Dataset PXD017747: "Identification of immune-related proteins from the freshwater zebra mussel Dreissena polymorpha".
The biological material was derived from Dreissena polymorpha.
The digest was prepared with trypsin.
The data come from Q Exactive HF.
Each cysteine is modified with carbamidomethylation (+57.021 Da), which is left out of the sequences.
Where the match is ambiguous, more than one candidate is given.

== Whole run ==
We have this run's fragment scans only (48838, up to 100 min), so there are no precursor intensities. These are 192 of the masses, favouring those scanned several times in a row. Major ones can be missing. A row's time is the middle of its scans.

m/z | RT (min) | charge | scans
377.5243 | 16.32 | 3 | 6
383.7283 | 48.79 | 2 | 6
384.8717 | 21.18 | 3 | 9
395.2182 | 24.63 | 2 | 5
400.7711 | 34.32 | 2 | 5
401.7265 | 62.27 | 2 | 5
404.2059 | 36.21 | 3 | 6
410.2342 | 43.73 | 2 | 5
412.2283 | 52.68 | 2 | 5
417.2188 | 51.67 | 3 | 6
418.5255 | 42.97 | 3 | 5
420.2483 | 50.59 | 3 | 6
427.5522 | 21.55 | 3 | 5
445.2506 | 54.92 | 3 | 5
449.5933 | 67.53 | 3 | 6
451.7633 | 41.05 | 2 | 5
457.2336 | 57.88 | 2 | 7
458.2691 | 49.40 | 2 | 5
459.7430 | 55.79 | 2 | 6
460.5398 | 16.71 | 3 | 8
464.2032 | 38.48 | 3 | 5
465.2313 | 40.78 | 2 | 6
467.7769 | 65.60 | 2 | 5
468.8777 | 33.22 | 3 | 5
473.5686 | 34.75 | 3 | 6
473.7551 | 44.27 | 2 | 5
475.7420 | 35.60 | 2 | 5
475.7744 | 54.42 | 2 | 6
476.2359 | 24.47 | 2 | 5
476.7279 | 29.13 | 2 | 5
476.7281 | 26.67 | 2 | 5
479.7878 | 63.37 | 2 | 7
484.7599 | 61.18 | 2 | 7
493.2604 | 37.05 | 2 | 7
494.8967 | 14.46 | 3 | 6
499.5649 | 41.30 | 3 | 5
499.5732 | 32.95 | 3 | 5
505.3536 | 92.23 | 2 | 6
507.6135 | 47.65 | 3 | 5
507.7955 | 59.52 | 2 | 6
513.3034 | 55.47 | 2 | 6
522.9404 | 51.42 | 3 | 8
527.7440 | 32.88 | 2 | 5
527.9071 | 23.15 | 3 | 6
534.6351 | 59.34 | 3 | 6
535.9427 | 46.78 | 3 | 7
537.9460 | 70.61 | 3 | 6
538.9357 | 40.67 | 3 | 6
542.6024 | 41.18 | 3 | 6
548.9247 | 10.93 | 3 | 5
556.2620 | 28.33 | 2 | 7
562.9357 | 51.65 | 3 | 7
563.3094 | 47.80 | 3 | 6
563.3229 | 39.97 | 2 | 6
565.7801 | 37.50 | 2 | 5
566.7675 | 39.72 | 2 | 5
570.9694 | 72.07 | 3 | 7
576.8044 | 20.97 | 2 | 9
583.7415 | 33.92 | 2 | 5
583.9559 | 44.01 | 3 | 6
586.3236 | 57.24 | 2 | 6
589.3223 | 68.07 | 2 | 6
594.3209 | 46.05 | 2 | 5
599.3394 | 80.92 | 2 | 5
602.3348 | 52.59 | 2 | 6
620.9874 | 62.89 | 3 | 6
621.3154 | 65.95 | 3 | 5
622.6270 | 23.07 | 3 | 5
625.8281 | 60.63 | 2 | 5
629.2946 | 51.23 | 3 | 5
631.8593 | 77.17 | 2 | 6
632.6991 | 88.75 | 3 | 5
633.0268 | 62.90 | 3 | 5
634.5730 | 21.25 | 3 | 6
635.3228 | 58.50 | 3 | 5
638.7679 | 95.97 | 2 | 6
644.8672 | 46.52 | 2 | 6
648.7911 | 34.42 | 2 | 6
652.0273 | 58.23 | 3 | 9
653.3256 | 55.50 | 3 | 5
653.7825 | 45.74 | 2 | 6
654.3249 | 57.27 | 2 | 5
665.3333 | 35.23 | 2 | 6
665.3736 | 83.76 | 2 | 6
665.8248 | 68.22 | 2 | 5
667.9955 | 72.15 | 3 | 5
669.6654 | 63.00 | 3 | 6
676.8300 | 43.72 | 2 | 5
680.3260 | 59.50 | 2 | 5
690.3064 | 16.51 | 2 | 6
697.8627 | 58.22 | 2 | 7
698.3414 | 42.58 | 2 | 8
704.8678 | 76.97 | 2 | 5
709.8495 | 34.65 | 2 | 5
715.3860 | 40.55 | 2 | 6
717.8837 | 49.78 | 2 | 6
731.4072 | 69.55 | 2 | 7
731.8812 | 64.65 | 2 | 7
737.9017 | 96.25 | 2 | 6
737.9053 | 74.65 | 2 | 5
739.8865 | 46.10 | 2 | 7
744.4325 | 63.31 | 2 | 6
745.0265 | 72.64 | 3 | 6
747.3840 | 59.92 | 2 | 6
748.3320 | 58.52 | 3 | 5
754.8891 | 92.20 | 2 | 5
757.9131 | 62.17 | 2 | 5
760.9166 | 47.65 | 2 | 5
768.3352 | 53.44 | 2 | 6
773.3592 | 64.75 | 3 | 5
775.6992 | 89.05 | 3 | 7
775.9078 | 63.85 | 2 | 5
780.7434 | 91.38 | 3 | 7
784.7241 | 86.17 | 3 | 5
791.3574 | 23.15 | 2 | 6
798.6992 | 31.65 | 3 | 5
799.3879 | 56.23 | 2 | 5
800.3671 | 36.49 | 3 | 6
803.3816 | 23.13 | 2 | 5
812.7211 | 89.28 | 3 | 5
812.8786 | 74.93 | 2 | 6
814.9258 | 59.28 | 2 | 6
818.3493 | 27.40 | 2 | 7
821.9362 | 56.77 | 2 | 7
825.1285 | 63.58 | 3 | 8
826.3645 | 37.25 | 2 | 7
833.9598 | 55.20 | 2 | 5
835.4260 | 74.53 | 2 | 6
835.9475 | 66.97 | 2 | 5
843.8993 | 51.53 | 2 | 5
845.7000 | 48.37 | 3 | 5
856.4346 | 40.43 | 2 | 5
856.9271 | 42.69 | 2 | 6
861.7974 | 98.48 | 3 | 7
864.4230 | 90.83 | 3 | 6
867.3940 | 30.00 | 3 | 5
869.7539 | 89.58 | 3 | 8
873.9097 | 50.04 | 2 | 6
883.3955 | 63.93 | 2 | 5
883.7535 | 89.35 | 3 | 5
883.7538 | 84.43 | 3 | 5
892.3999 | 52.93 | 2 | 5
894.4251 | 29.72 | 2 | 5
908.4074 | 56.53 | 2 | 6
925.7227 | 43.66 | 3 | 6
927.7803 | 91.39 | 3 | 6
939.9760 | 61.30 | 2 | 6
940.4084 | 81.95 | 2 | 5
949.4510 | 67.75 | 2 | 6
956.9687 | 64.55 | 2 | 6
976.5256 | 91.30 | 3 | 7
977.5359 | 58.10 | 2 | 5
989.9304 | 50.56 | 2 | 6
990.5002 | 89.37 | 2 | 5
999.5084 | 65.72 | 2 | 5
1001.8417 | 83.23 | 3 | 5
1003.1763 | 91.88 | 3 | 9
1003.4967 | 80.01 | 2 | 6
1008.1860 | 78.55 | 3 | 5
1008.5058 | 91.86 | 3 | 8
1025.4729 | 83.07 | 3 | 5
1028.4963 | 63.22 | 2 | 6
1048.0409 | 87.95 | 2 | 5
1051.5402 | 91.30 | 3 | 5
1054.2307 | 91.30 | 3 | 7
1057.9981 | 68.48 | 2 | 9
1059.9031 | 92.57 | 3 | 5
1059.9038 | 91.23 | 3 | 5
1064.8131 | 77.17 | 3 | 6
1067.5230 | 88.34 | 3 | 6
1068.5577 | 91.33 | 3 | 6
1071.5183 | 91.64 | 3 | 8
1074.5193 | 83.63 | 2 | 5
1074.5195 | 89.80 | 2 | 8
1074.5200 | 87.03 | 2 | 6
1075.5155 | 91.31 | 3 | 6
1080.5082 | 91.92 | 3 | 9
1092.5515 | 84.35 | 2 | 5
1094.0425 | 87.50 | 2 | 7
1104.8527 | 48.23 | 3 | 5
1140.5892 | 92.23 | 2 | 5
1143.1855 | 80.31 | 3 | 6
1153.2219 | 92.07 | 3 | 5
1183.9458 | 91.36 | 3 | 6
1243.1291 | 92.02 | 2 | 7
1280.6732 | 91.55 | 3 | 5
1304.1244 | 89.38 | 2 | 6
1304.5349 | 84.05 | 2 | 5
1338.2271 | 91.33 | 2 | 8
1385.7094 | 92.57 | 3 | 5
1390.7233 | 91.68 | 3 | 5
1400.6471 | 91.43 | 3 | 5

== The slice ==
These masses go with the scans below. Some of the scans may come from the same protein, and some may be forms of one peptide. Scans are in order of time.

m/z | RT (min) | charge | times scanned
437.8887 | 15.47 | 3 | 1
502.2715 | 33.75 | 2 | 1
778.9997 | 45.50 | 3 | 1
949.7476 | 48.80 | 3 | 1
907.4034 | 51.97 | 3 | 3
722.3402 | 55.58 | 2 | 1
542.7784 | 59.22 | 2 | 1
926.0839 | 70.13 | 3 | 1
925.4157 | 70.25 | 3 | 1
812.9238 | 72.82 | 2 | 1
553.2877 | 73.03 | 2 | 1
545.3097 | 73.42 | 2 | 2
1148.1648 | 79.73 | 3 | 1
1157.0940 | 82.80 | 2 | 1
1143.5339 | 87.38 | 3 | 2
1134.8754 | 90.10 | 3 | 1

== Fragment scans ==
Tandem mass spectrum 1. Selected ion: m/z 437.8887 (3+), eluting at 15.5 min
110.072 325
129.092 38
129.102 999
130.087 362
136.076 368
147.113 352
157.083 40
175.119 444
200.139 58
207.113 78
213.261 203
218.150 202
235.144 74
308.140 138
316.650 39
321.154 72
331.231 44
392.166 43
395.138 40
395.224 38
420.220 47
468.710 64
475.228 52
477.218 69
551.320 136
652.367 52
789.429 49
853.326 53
Possible peptides:
- KYACHTGYIAK (99%)
Annotation:
ion	m/z
imm. H	110.072
y1-H2O	129.102
y1-NH3	130.087
imm. Y	136.076
y1	147.113
y2-H2O	200.139
y2	218.150
y3	331.231
internal YAC	395.138
y8(2+)	475.228
y5	551.320
y6	652.367
y7	789.429

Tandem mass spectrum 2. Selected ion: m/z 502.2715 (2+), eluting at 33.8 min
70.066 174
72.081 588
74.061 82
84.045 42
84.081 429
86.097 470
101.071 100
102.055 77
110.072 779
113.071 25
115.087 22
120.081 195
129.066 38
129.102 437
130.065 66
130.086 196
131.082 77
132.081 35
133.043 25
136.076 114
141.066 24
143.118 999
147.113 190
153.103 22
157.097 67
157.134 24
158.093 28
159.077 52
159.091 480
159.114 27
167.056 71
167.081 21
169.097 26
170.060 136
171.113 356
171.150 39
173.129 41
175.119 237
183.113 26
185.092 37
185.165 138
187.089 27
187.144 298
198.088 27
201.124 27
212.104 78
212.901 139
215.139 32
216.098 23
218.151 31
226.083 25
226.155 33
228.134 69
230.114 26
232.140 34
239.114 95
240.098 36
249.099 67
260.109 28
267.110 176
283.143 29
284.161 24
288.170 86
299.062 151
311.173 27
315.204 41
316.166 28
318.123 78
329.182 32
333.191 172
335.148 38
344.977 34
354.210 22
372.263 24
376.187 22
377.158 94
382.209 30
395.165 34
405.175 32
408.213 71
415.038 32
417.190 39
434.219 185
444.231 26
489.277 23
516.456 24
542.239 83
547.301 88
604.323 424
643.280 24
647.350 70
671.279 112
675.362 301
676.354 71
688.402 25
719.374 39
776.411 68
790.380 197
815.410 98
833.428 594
Possible peptides:
- AVGTAGIVCR (99%)
Annotation:
ion	m/z
imm. V	72.081
imm. T	74.061
imm. L/I	86.097
internal AG-CO	101.071
internal AG	129.066
internal VG-CO	129.102
internal GT-CO	131.082
imm. C(cam)	133.043
internal GT-H2O	141.066
a2	143.118
b2-H2O	153.103
internal VG	157.097
y1-NH3	158.093
internal GT	159.077
b2	171.113
y1	175.119
internal GTA-H2O	212.104
b3	228.134
internal GTA	230.114
b4-H2O	311.173
y2-NH3	318.123
b4	329.182
y2	335.148
b5-H2O	382.209
y8-H2O(2+)	408.213
y3-NH3	417.190
y3	434.219
y4	547.301
y5	604.323
y6	675.362
y7	776.411
y8	833.428

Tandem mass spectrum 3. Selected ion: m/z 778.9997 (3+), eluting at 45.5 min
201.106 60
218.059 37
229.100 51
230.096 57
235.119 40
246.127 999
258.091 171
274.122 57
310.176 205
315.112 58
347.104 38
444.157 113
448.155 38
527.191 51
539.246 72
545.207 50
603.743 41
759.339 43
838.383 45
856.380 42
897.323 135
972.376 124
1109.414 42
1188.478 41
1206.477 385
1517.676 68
Possible peptides:
- CIPCGETPTIPHGTCDGGDYK (90%)
Annotation:
ion	m/z
internal CG	218.059
internal PC-CO	230.096
internal PH	235.119
a2	246.127
internal PC	258.091
b2	274.122
y2	310.176
internal PCG	315.112
internal CGE	347.104
internal PCGE	444.157
y5	539.246
y11(2+)	603.743
y14(2+)	759.339
y9	972.376
y10	1109.414
y11-H2O	1188.478
y11	1206.477
y14	1517.676

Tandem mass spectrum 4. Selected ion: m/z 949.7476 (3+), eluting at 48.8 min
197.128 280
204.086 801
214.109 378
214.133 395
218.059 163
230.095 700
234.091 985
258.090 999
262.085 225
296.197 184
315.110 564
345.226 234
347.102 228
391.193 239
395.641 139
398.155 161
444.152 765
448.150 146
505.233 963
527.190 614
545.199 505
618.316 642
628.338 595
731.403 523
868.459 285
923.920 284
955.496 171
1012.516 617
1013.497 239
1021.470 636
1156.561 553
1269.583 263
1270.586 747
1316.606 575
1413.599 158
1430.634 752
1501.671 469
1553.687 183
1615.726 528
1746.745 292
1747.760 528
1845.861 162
Possible peptides:
- CTPCGETPVVMNANCGSGSHLINSER (99%)
Annotation:
ion	m/z
internal PV	197.128
internal CG	218.059
internal PC-CO	230.095
a2	234.091
internal PC	258.090
b2	262.085
internal PVV	296.197
internal PCG	315.110
internal CGE	347.102
y3	391.193
internal PCGE	444.152
internal CGET	448.150
y4	505.233
internal PCGET	545.199
y5	618.316
y6	731.403
y7	868.459
y8	955.496
y9	1012.516
y19(2+)	1021.470
y11	1156.561
y12	1316.606
y13-NH3	1413.599
y13	1430.634
y14	1501.671
y15	1615.726
y16	1746.745
y16 M+1	1747.760
y17	1845.861

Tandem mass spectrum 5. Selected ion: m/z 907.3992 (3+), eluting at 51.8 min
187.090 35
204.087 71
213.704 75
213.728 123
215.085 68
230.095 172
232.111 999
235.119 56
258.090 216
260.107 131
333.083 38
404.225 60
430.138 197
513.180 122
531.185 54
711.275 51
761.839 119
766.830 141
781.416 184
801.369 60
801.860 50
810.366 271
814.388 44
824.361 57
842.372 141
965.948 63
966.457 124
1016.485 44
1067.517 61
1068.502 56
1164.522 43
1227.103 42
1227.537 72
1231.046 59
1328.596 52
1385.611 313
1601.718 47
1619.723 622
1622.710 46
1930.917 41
Possible peptides:
- CVPCGDTPTIPHGTCGGGDYTIGATR (90%)
Annotation:
ion	m/z
internal PC-CO	230.095
a2	232.111
internal PH	235.119
internal PC	258.090
b2	260.107
internal CGD	333.083
y4	404.225
internal PCGD	430.138
internal PCGDT	531.185
y15(2+)	761.839
y7	781.416
y16-H2O(2+)	801.369
y16-NH3(2+)	801.860
y16(2+)	810.366
y19(2+)	965.948
y19(2+) M+1	966.457
y20(2+)	1016.485
y11	1067.517
y12	1227.537
y24(2+)	1231.046
y13	1328.596
y14	1385.611
y16-H2O	1601.718
y16	1619.723
y19	1930.917

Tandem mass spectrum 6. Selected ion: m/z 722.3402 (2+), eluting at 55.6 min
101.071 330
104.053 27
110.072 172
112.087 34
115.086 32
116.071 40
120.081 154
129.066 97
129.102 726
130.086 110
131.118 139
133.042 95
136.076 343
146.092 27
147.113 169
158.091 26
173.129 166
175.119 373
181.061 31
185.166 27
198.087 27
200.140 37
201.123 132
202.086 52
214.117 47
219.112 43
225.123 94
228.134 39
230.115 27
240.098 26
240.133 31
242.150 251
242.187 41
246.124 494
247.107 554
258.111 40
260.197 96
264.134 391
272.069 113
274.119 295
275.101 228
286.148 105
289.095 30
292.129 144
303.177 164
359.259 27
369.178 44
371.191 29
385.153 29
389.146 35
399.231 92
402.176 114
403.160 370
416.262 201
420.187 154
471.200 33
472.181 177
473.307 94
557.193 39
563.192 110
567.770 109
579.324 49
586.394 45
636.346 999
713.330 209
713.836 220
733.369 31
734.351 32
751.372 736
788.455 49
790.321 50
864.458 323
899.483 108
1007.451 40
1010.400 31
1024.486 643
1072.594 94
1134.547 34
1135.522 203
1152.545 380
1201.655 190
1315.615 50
Possible peptides:
- QYQCLDGYLQR (99%)
Annotation:
ion	m/z
a1	101.071
imm. R-NH3	112.087
imm. C(cam)	133.042
imm. Y	136.076
y1-NH3	158.091
y1	175.119
internal LQ	242.150
a2	264.134
b2-H2O	274.119
b2-NH3	275.101
y2-NH3	286.148
internal QC	289.095
b2	292.129
y2	303.177
internal CLD	389.146
y3-NH3	399.231
b3-H2O	402.176
b3-NH3	403.160
y3	416.262
b3	420.187
b4-NH3	563.192
y9-H2O(2+)	567.770
y4	579.324
y5	636.346
precursor-H2O(2+)	713.330
precursor-H2O(2+) M+1	713.836
y6-H2O	733.369
y6-NH3	734.351
y6	751.372
b6-H2O	790.321
y7	864.458
b8-H2O	1010.400
y8	1024.486
y9-NH3	1135.522
y9	1152.545
y10	1315.615

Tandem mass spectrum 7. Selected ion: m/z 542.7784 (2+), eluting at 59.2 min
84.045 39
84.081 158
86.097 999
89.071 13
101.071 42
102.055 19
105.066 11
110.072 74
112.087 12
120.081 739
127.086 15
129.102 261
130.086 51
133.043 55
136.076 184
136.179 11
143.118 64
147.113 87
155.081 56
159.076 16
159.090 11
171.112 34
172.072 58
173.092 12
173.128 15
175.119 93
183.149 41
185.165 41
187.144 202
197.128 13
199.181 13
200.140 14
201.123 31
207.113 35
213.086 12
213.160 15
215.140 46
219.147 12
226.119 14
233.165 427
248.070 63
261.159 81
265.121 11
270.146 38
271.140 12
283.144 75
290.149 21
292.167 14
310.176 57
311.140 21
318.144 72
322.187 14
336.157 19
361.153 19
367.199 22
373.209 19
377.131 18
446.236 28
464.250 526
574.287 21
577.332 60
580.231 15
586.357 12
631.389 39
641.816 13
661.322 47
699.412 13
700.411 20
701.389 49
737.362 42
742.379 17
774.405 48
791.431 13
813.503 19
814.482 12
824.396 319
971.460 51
Possible peptides:
- LFSCLPGYK (99%)
Annotation:
ion	m/z
imm. K-NH3	84.081
imm. L/I	86.097
imm. F	120.081
internal PG-CO	127.086
y1-H2O	129.102
y1-NH3	130.086
imm. C(cam)	133.043
imm. Y	136.076
y1	147.113
internal PG	155.081
a2	233.165
internal SC	248.070
b2	261.159
y2-H2O	292.167
y2	310.176
internal PGY	318.144
internal SCL	361.153
y3	367.199
y4-H2O	446.236
y4	464.250
y5	577.332
y6	737.362
y7	824.396
y8	971.460

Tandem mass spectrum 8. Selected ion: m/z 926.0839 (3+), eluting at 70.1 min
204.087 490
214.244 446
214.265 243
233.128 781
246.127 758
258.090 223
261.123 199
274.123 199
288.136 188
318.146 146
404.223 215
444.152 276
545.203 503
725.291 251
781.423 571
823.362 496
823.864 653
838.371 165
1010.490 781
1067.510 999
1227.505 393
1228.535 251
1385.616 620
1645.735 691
Possible peptides:
- CIPCGETPTIPYGTCGGGDYTLGATR with an M+2 precursor (90%)
Annotation:
ion	m/z
internal PY-CO	233.128
a2	246.127
internal PC	258.090
internal PY	261.123
b2	274.123
internal PYG	318.146
y4	404.223
internal PCGET	545.203
y7	781.423
y16(2+)	823.362
y16(2+) M+1	823.864
y10	1010.490
y11	1067.510
y14	1385.616
y16	1645.735

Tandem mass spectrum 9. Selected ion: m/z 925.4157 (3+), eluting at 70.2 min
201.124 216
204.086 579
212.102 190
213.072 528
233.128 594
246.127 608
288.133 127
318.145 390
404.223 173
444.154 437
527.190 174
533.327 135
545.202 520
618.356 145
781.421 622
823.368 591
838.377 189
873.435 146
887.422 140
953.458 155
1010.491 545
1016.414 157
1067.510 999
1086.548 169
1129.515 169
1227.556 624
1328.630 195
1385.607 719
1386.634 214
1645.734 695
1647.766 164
Possible peptides:
- CIPCGETPTIPYGTCGGGDYTLGATR (90%)
Annotation:
ion	m/z
a2	246.127
internal PYG	318.145
y4	404.223
internal PCGE	444.154
internal PCGET	545.202
y6	618.356
y7	781.421
y16(2+)	823.368
y9	953.458
y10	1010.491
b9	1016.414
y11	1067.510
b10	1129.515
y12	1227.556
y14	1385.607
y16	1645.734

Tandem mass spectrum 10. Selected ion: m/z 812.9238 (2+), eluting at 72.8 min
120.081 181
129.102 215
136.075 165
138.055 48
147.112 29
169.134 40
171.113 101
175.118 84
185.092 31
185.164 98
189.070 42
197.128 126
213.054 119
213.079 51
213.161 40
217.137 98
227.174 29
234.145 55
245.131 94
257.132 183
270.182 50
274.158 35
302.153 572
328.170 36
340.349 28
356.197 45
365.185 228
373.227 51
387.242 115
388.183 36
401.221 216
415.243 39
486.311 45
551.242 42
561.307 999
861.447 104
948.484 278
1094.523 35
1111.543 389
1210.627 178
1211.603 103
Possible peptides:
- IGMLVYSSNVPVMSK (99%)
Annotation:
ion	m/z
y1-H2O	129.102
imm. Y	136.075
y1	147.112
internal VP-CO	169.134
b2	171.113
internal LV-CO	185.164
internal GM	189.070
internal VP	197.128
internal LV	213.161
internal ML-CO	217.137
y2	234.145
internal ML	245.131
a3	274.158
b3	302.153
internal PVM	328.170
y3	365.185
internal SSNV	388.183
internal GMLV	401.221
y5	561.307
y8	861.447
y9	948.484
y10-NH3	1094.523
y10	1111.543

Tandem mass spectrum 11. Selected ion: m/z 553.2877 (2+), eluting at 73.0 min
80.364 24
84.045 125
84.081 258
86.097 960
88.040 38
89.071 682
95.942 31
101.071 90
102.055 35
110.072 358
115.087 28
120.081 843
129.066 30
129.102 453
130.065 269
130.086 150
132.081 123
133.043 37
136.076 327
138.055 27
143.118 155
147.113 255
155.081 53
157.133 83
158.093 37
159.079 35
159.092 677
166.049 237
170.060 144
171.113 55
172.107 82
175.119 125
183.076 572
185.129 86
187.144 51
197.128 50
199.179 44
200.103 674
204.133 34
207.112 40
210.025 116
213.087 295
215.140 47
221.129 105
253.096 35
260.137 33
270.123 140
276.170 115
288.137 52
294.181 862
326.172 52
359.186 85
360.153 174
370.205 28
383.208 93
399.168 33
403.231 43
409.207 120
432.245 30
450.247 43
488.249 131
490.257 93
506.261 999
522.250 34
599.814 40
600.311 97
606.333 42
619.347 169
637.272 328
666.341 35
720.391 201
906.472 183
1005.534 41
Possible peptides:
- AQWTLPDFK (99%)
Annotation:
ion	m/z
imm. Q-NH3	84.045
imm. K-NH3	84.081
imm. L/I	86.097
imm. D	88.040
imm. Q	101.071
imm. F	120.081
y1-H2O	129.102
y1-NH3	130.086
y1	147.113
imm. W	159.092
a2	172.107
b2-NH3	183.076
internal TL-CO	187.144
internal TL-H2O	197.128
b2	200.103
internal PD	213.087
internal TL	215.140
y2-H2O	276.170
y2	294.181
internal LPD	326.172
internal PDF	360.153
y3	409.207
y4-H2O	488.249
y4	506.261
b5	600.311
y5	619.347
y6	720.391
y7	906.472

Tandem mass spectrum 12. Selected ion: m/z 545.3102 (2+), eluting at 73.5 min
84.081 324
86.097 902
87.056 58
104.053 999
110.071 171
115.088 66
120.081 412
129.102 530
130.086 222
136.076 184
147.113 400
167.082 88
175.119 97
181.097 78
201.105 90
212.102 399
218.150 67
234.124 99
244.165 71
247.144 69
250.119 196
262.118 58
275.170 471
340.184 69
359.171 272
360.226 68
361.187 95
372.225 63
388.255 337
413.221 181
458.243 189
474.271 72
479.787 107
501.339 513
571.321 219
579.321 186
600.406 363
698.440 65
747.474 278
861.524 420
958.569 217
Possible peptides:
- MPNFVLIGAK (99%)
Annotation:
ion	m/z
imm. K-NH3	84.081
imm. L/I	86.097
imm. N	87.056
imm. M	104.053
imm. F	120.081
y1-H2O	129.102
y1-NH3	130.086
y1	147.113
a2	201.105
internal PN	212.102
y2	218.150
internal NF-CO	234.124
internal FV	247.144
internal NF	262.118
y3	275.170
internal PNF	359.171
internal FVL	360.226
internal NFV	361.187
y4	388.255
internal PNFV	458.243
internal NFVL	474.271
y9(2+)	479.787
y5	501.339
internal PNFVL	571.321
y6	600.406
y7	747.474
y8	861.524
y9	958.569

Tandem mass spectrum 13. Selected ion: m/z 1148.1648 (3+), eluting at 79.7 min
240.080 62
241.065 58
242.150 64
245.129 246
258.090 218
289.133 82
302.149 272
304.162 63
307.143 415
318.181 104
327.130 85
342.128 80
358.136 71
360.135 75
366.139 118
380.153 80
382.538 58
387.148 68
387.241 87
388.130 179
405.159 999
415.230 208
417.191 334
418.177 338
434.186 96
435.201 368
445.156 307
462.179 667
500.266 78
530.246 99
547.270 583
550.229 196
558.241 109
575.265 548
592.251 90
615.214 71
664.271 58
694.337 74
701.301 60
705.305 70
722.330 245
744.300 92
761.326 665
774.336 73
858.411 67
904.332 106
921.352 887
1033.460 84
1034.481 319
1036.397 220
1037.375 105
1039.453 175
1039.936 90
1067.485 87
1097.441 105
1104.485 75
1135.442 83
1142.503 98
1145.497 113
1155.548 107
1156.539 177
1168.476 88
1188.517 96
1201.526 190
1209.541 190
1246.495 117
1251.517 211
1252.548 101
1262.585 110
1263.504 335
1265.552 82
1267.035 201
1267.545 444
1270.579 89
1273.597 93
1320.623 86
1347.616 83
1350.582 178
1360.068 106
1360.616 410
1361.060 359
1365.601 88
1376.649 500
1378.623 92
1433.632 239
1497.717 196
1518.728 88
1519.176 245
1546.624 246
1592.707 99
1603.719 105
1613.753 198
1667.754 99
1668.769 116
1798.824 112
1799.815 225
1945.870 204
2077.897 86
Possible peptides:
- CPFGLFWDQNVLTCRPADQVDCPNDQCK with an M+2 precursor (90%)
- CPFGLFWDQ(+0.98)NVLTCRPADQVDCPNDQCK with an M+1 precursor (5%)
Annotation (best match):
ion	m/z
b2-H2O	240.080
internal PF	245.129
b2	258.090
y2-H2O	289.133
internal PFG	302.149
y2	307.143
internal FGL	318.181
internal PND	327.130
internal DQN	358.136
b3-H2O	387.148
b3	405.159
internal PFGL	415.230
y3-H2O	417.191
y3-NH3	418.177
a4	434.186
y3	435.201
b4	462.179
a5	547.270
y4	550.229
b5	575.265
internal PNDQC	615.214
y5	664.271
a6	694.337
b6	722.330
y6-NH3	744.300
y6	761.326
y7-NH3	904.332
y7	921.352
y8	1036.397
y9	1135.442
y19(2+)	1145.497
y20(2+)	1209.541
y10-NH3	1246.495
y10	1263.504
b10	1265.552
y21(2+)	1267.035
y21(2+) M+1	1267.545
y22(2+)	1360.068
y23(2+)	1433.632
y13	1546.624

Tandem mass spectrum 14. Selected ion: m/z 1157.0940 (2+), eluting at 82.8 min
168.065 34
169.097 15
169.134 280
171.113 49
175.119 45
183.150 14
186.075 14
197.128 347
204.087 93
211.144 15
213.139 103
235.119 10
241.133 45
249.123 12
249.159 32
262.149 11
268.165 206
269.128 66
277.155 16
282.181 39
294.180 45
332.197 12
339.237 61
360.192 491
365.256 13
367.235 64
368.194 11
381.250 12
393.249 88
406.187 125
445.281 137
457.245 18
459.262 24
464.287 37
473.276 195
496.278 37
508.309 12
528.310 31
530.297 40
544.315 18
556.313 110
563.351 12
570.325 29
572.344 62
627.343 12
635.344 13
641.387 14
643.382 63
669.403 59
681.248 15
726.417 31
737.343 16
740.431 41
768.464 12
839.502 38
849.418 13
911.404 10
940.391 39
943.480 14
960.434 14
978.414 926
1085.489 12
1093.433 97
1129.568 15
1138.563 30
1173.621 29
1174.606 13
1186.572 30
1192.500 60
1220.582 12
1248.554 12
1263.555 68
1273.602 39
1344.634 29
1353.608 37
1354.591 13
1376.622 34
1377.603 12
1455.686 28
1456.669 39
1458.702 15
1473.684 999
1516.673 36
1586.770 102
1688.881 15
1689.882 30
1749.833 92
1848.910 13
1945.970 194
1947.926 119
Possible peptides:
- VAPVPVYIPIAVDPTVCDACR with an M+1 precursor (99%)
Annotation:
ion	m/z
internal AP	169.097
internal PV-CO	169.134
b2	171.113
y1	175.119
internal IP-CO	183.150
internal PV	197.128
internal IP	211.144
internal YI-CO	249.159
b3	268.165
internal YI	277.155
internal PIA	282.181
internal PVP	294.180
a4	339.237
internal PVY	360.192
b4	367.235
internal PIAV	381.250
internal PVPV	393.249
y3	406.187
internal VPVY	459.262
b5	464.287
internal PVYI	473.276
internal PIAVD	496.278
internal PVPVY	556.313
b6	563.351
internal PVYIP	570.325
y5	681.248
b7	726.417
y13(2+)	737.343
b8	839.502
y8	978.414
y9	1093.433
y10	1192.500
y11	1263.555
y12	1376.622
y13-H2O	1455.686
y13-NH3	1456.669
y13	1473.684
y14	1586.770
y15	1749.833
y16	1848.910
y17	1945.970

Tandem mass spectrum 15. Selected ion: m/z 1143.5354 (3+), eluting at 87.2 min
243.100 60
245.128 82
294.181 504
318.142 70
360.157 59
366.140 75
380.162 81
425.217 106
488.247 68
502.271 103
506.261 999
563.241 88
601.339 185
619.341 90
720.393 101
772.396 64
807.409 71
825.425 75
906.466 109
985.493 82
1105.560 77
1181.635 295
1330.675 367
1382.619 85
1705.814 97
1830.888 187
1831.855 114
Against scan 11, this peptide measures about 2323.02 Da heavier. Shared peaks include that scan's y2, y4, y5, y6 and y7.
Possible peptides:
- MFTCAPGYLAVGNPMITCNPQAQWTLPDFK (90%)
Annotation:
ion	m/z
y2	294.181
internal PGY	318.142
internal PDF	360.157
b3	380.162
y4-H2O	488.247
y4	506.261
y5-H2O	601.339
y5	619.341
y6	720.393
y7	906.466
y9	1105.560
y11	1330.675
b13	1382.619
y14	1705.814

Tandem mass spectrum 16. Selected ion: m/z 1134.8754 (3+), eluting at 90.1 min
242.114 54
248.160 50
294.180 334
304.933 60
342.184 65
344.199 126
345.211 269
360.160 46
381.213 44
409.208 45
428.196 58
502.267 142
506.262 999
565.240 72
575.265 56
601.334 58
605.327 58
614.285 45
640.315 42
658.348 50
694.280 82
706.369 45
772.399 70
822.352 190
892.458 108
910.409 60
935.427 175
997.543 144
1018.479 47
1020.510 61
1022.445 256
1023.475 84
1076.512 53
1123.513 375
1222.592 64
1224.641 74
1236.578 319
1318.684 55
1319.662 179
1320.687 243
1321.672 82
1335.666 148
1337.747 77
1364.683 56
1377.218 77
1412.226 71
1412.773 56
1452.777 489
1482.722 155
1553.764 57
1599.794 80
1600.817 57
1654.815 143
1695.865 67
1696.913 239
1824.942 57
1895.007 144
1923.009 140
Possible peptides:
- LFTCAPGYLAVGNPMITCNPMAQWTVPDFK with an M+3 precursor (85%)
- another sequence or form (15%)
Annotation:
ion	m/z
y2	294.180
internal PMI	342.184
b3-H2O	344.199
y3	409.208
internal PMAQ	428.196
internal PGYLA	502.267
y4	506.262
b5-H2O	575.265
internal PGYLAV	601.334
y5	605.327
y6	706.369
y7	892.458
b8	910.409
y17(2+)	1018.479
y8	1020.510
b10-H2O	1076.512
y10	1222.592
y22-H2O(2+)	1236.578
y11	1319.662
b13	1364.683

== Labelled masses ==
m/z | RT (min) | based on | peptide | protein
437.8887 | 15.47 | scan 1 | KYACHTGYIAK | Uncharacterized protein (A0A9D4N6H0)
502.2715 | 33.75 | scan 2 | AVGTAGIVCR | Uncharacterized protein (A0A9D4N6H0)
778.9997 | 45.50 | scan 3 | CIPCGETPTIPHGTCDGGDYK | Uncharacterized protein (A0A9D4N6H0)
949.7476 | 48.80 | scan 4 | CTPCGETPVVMNANCGSGSHLINSER | Uncharacterized protein (A0A9D4N6H0)
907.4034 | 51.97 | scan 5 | CVPCGDTPTIPHGTCGGGDYTIGATR | Uncharacterized protein (A0A9D4N6H0)
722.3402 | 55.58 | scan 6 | QYQCLDGYLQR | Uncharacterized protein (A0A9D4N6H0)
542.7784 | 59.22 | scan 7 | LFSCLPGYK | Uncharacterized protein (A0A9D4N6H0)
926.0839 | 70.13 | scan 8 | CIPCGETPTIPYGTCGGGDYTLGATR with an M+2 precursor | Uncharacterized protein (A0A9D4N6H0)
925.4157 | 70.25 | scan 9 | CIPCGETPTIPYGTCGGGDYTLGATR | Uncharacterized protein (A0A9D4N6H0)
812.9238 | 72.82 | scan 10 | IGMLVYSSNVPVMSK | Uncharacterized protein (A0A9D4N6H0)
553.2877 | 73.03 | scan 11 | AQWTLPDFK | Uncharacterized protein (A0A9D4N6H0)
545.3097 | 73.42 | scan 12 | MPNFVLIGAK | Uncharacterized protein (A0A9D4N6H0)
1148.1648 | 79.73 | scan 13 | CPFGLFWDQNVLTCRPADQVDCPNDQCK with an M+2 precursor | Uncharacterized protein (A0A9D4N6H0)
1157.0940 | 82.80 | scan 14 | VAPVPVYIPIAVDPTVCDACR with an M+1 precursor | Uncharacterized protein (A0A9D4N6H0)
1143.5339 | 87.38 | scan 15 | MFTCAPGYLAVGNPMITCNPQAQWTLPDFK | Uncharacterized protein (A0A9D4N6H0)
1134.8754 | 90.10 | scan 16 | LFTCAPGYLAVGNPMITCNPMAQWTVPDFK with an M+3 precursor | Uncharacterized protein (A0A9D4N6H0)

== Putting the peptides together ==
- Scans 1, 2, 3, 4, 5, 6, 7, 8, 9, 10, 11, 12, 13, 14, 15 and 16: 15 peptides of Uncharacterized protein (DPMN_012695, A0A9D4N6H0). These scans cover residues 77-91, 238-248, 297-326, 439-464, 486-550, 607-627, 857-875, 943-979, 1059-1079, 1113-1140 and 1351-1360 of its 1446 residues.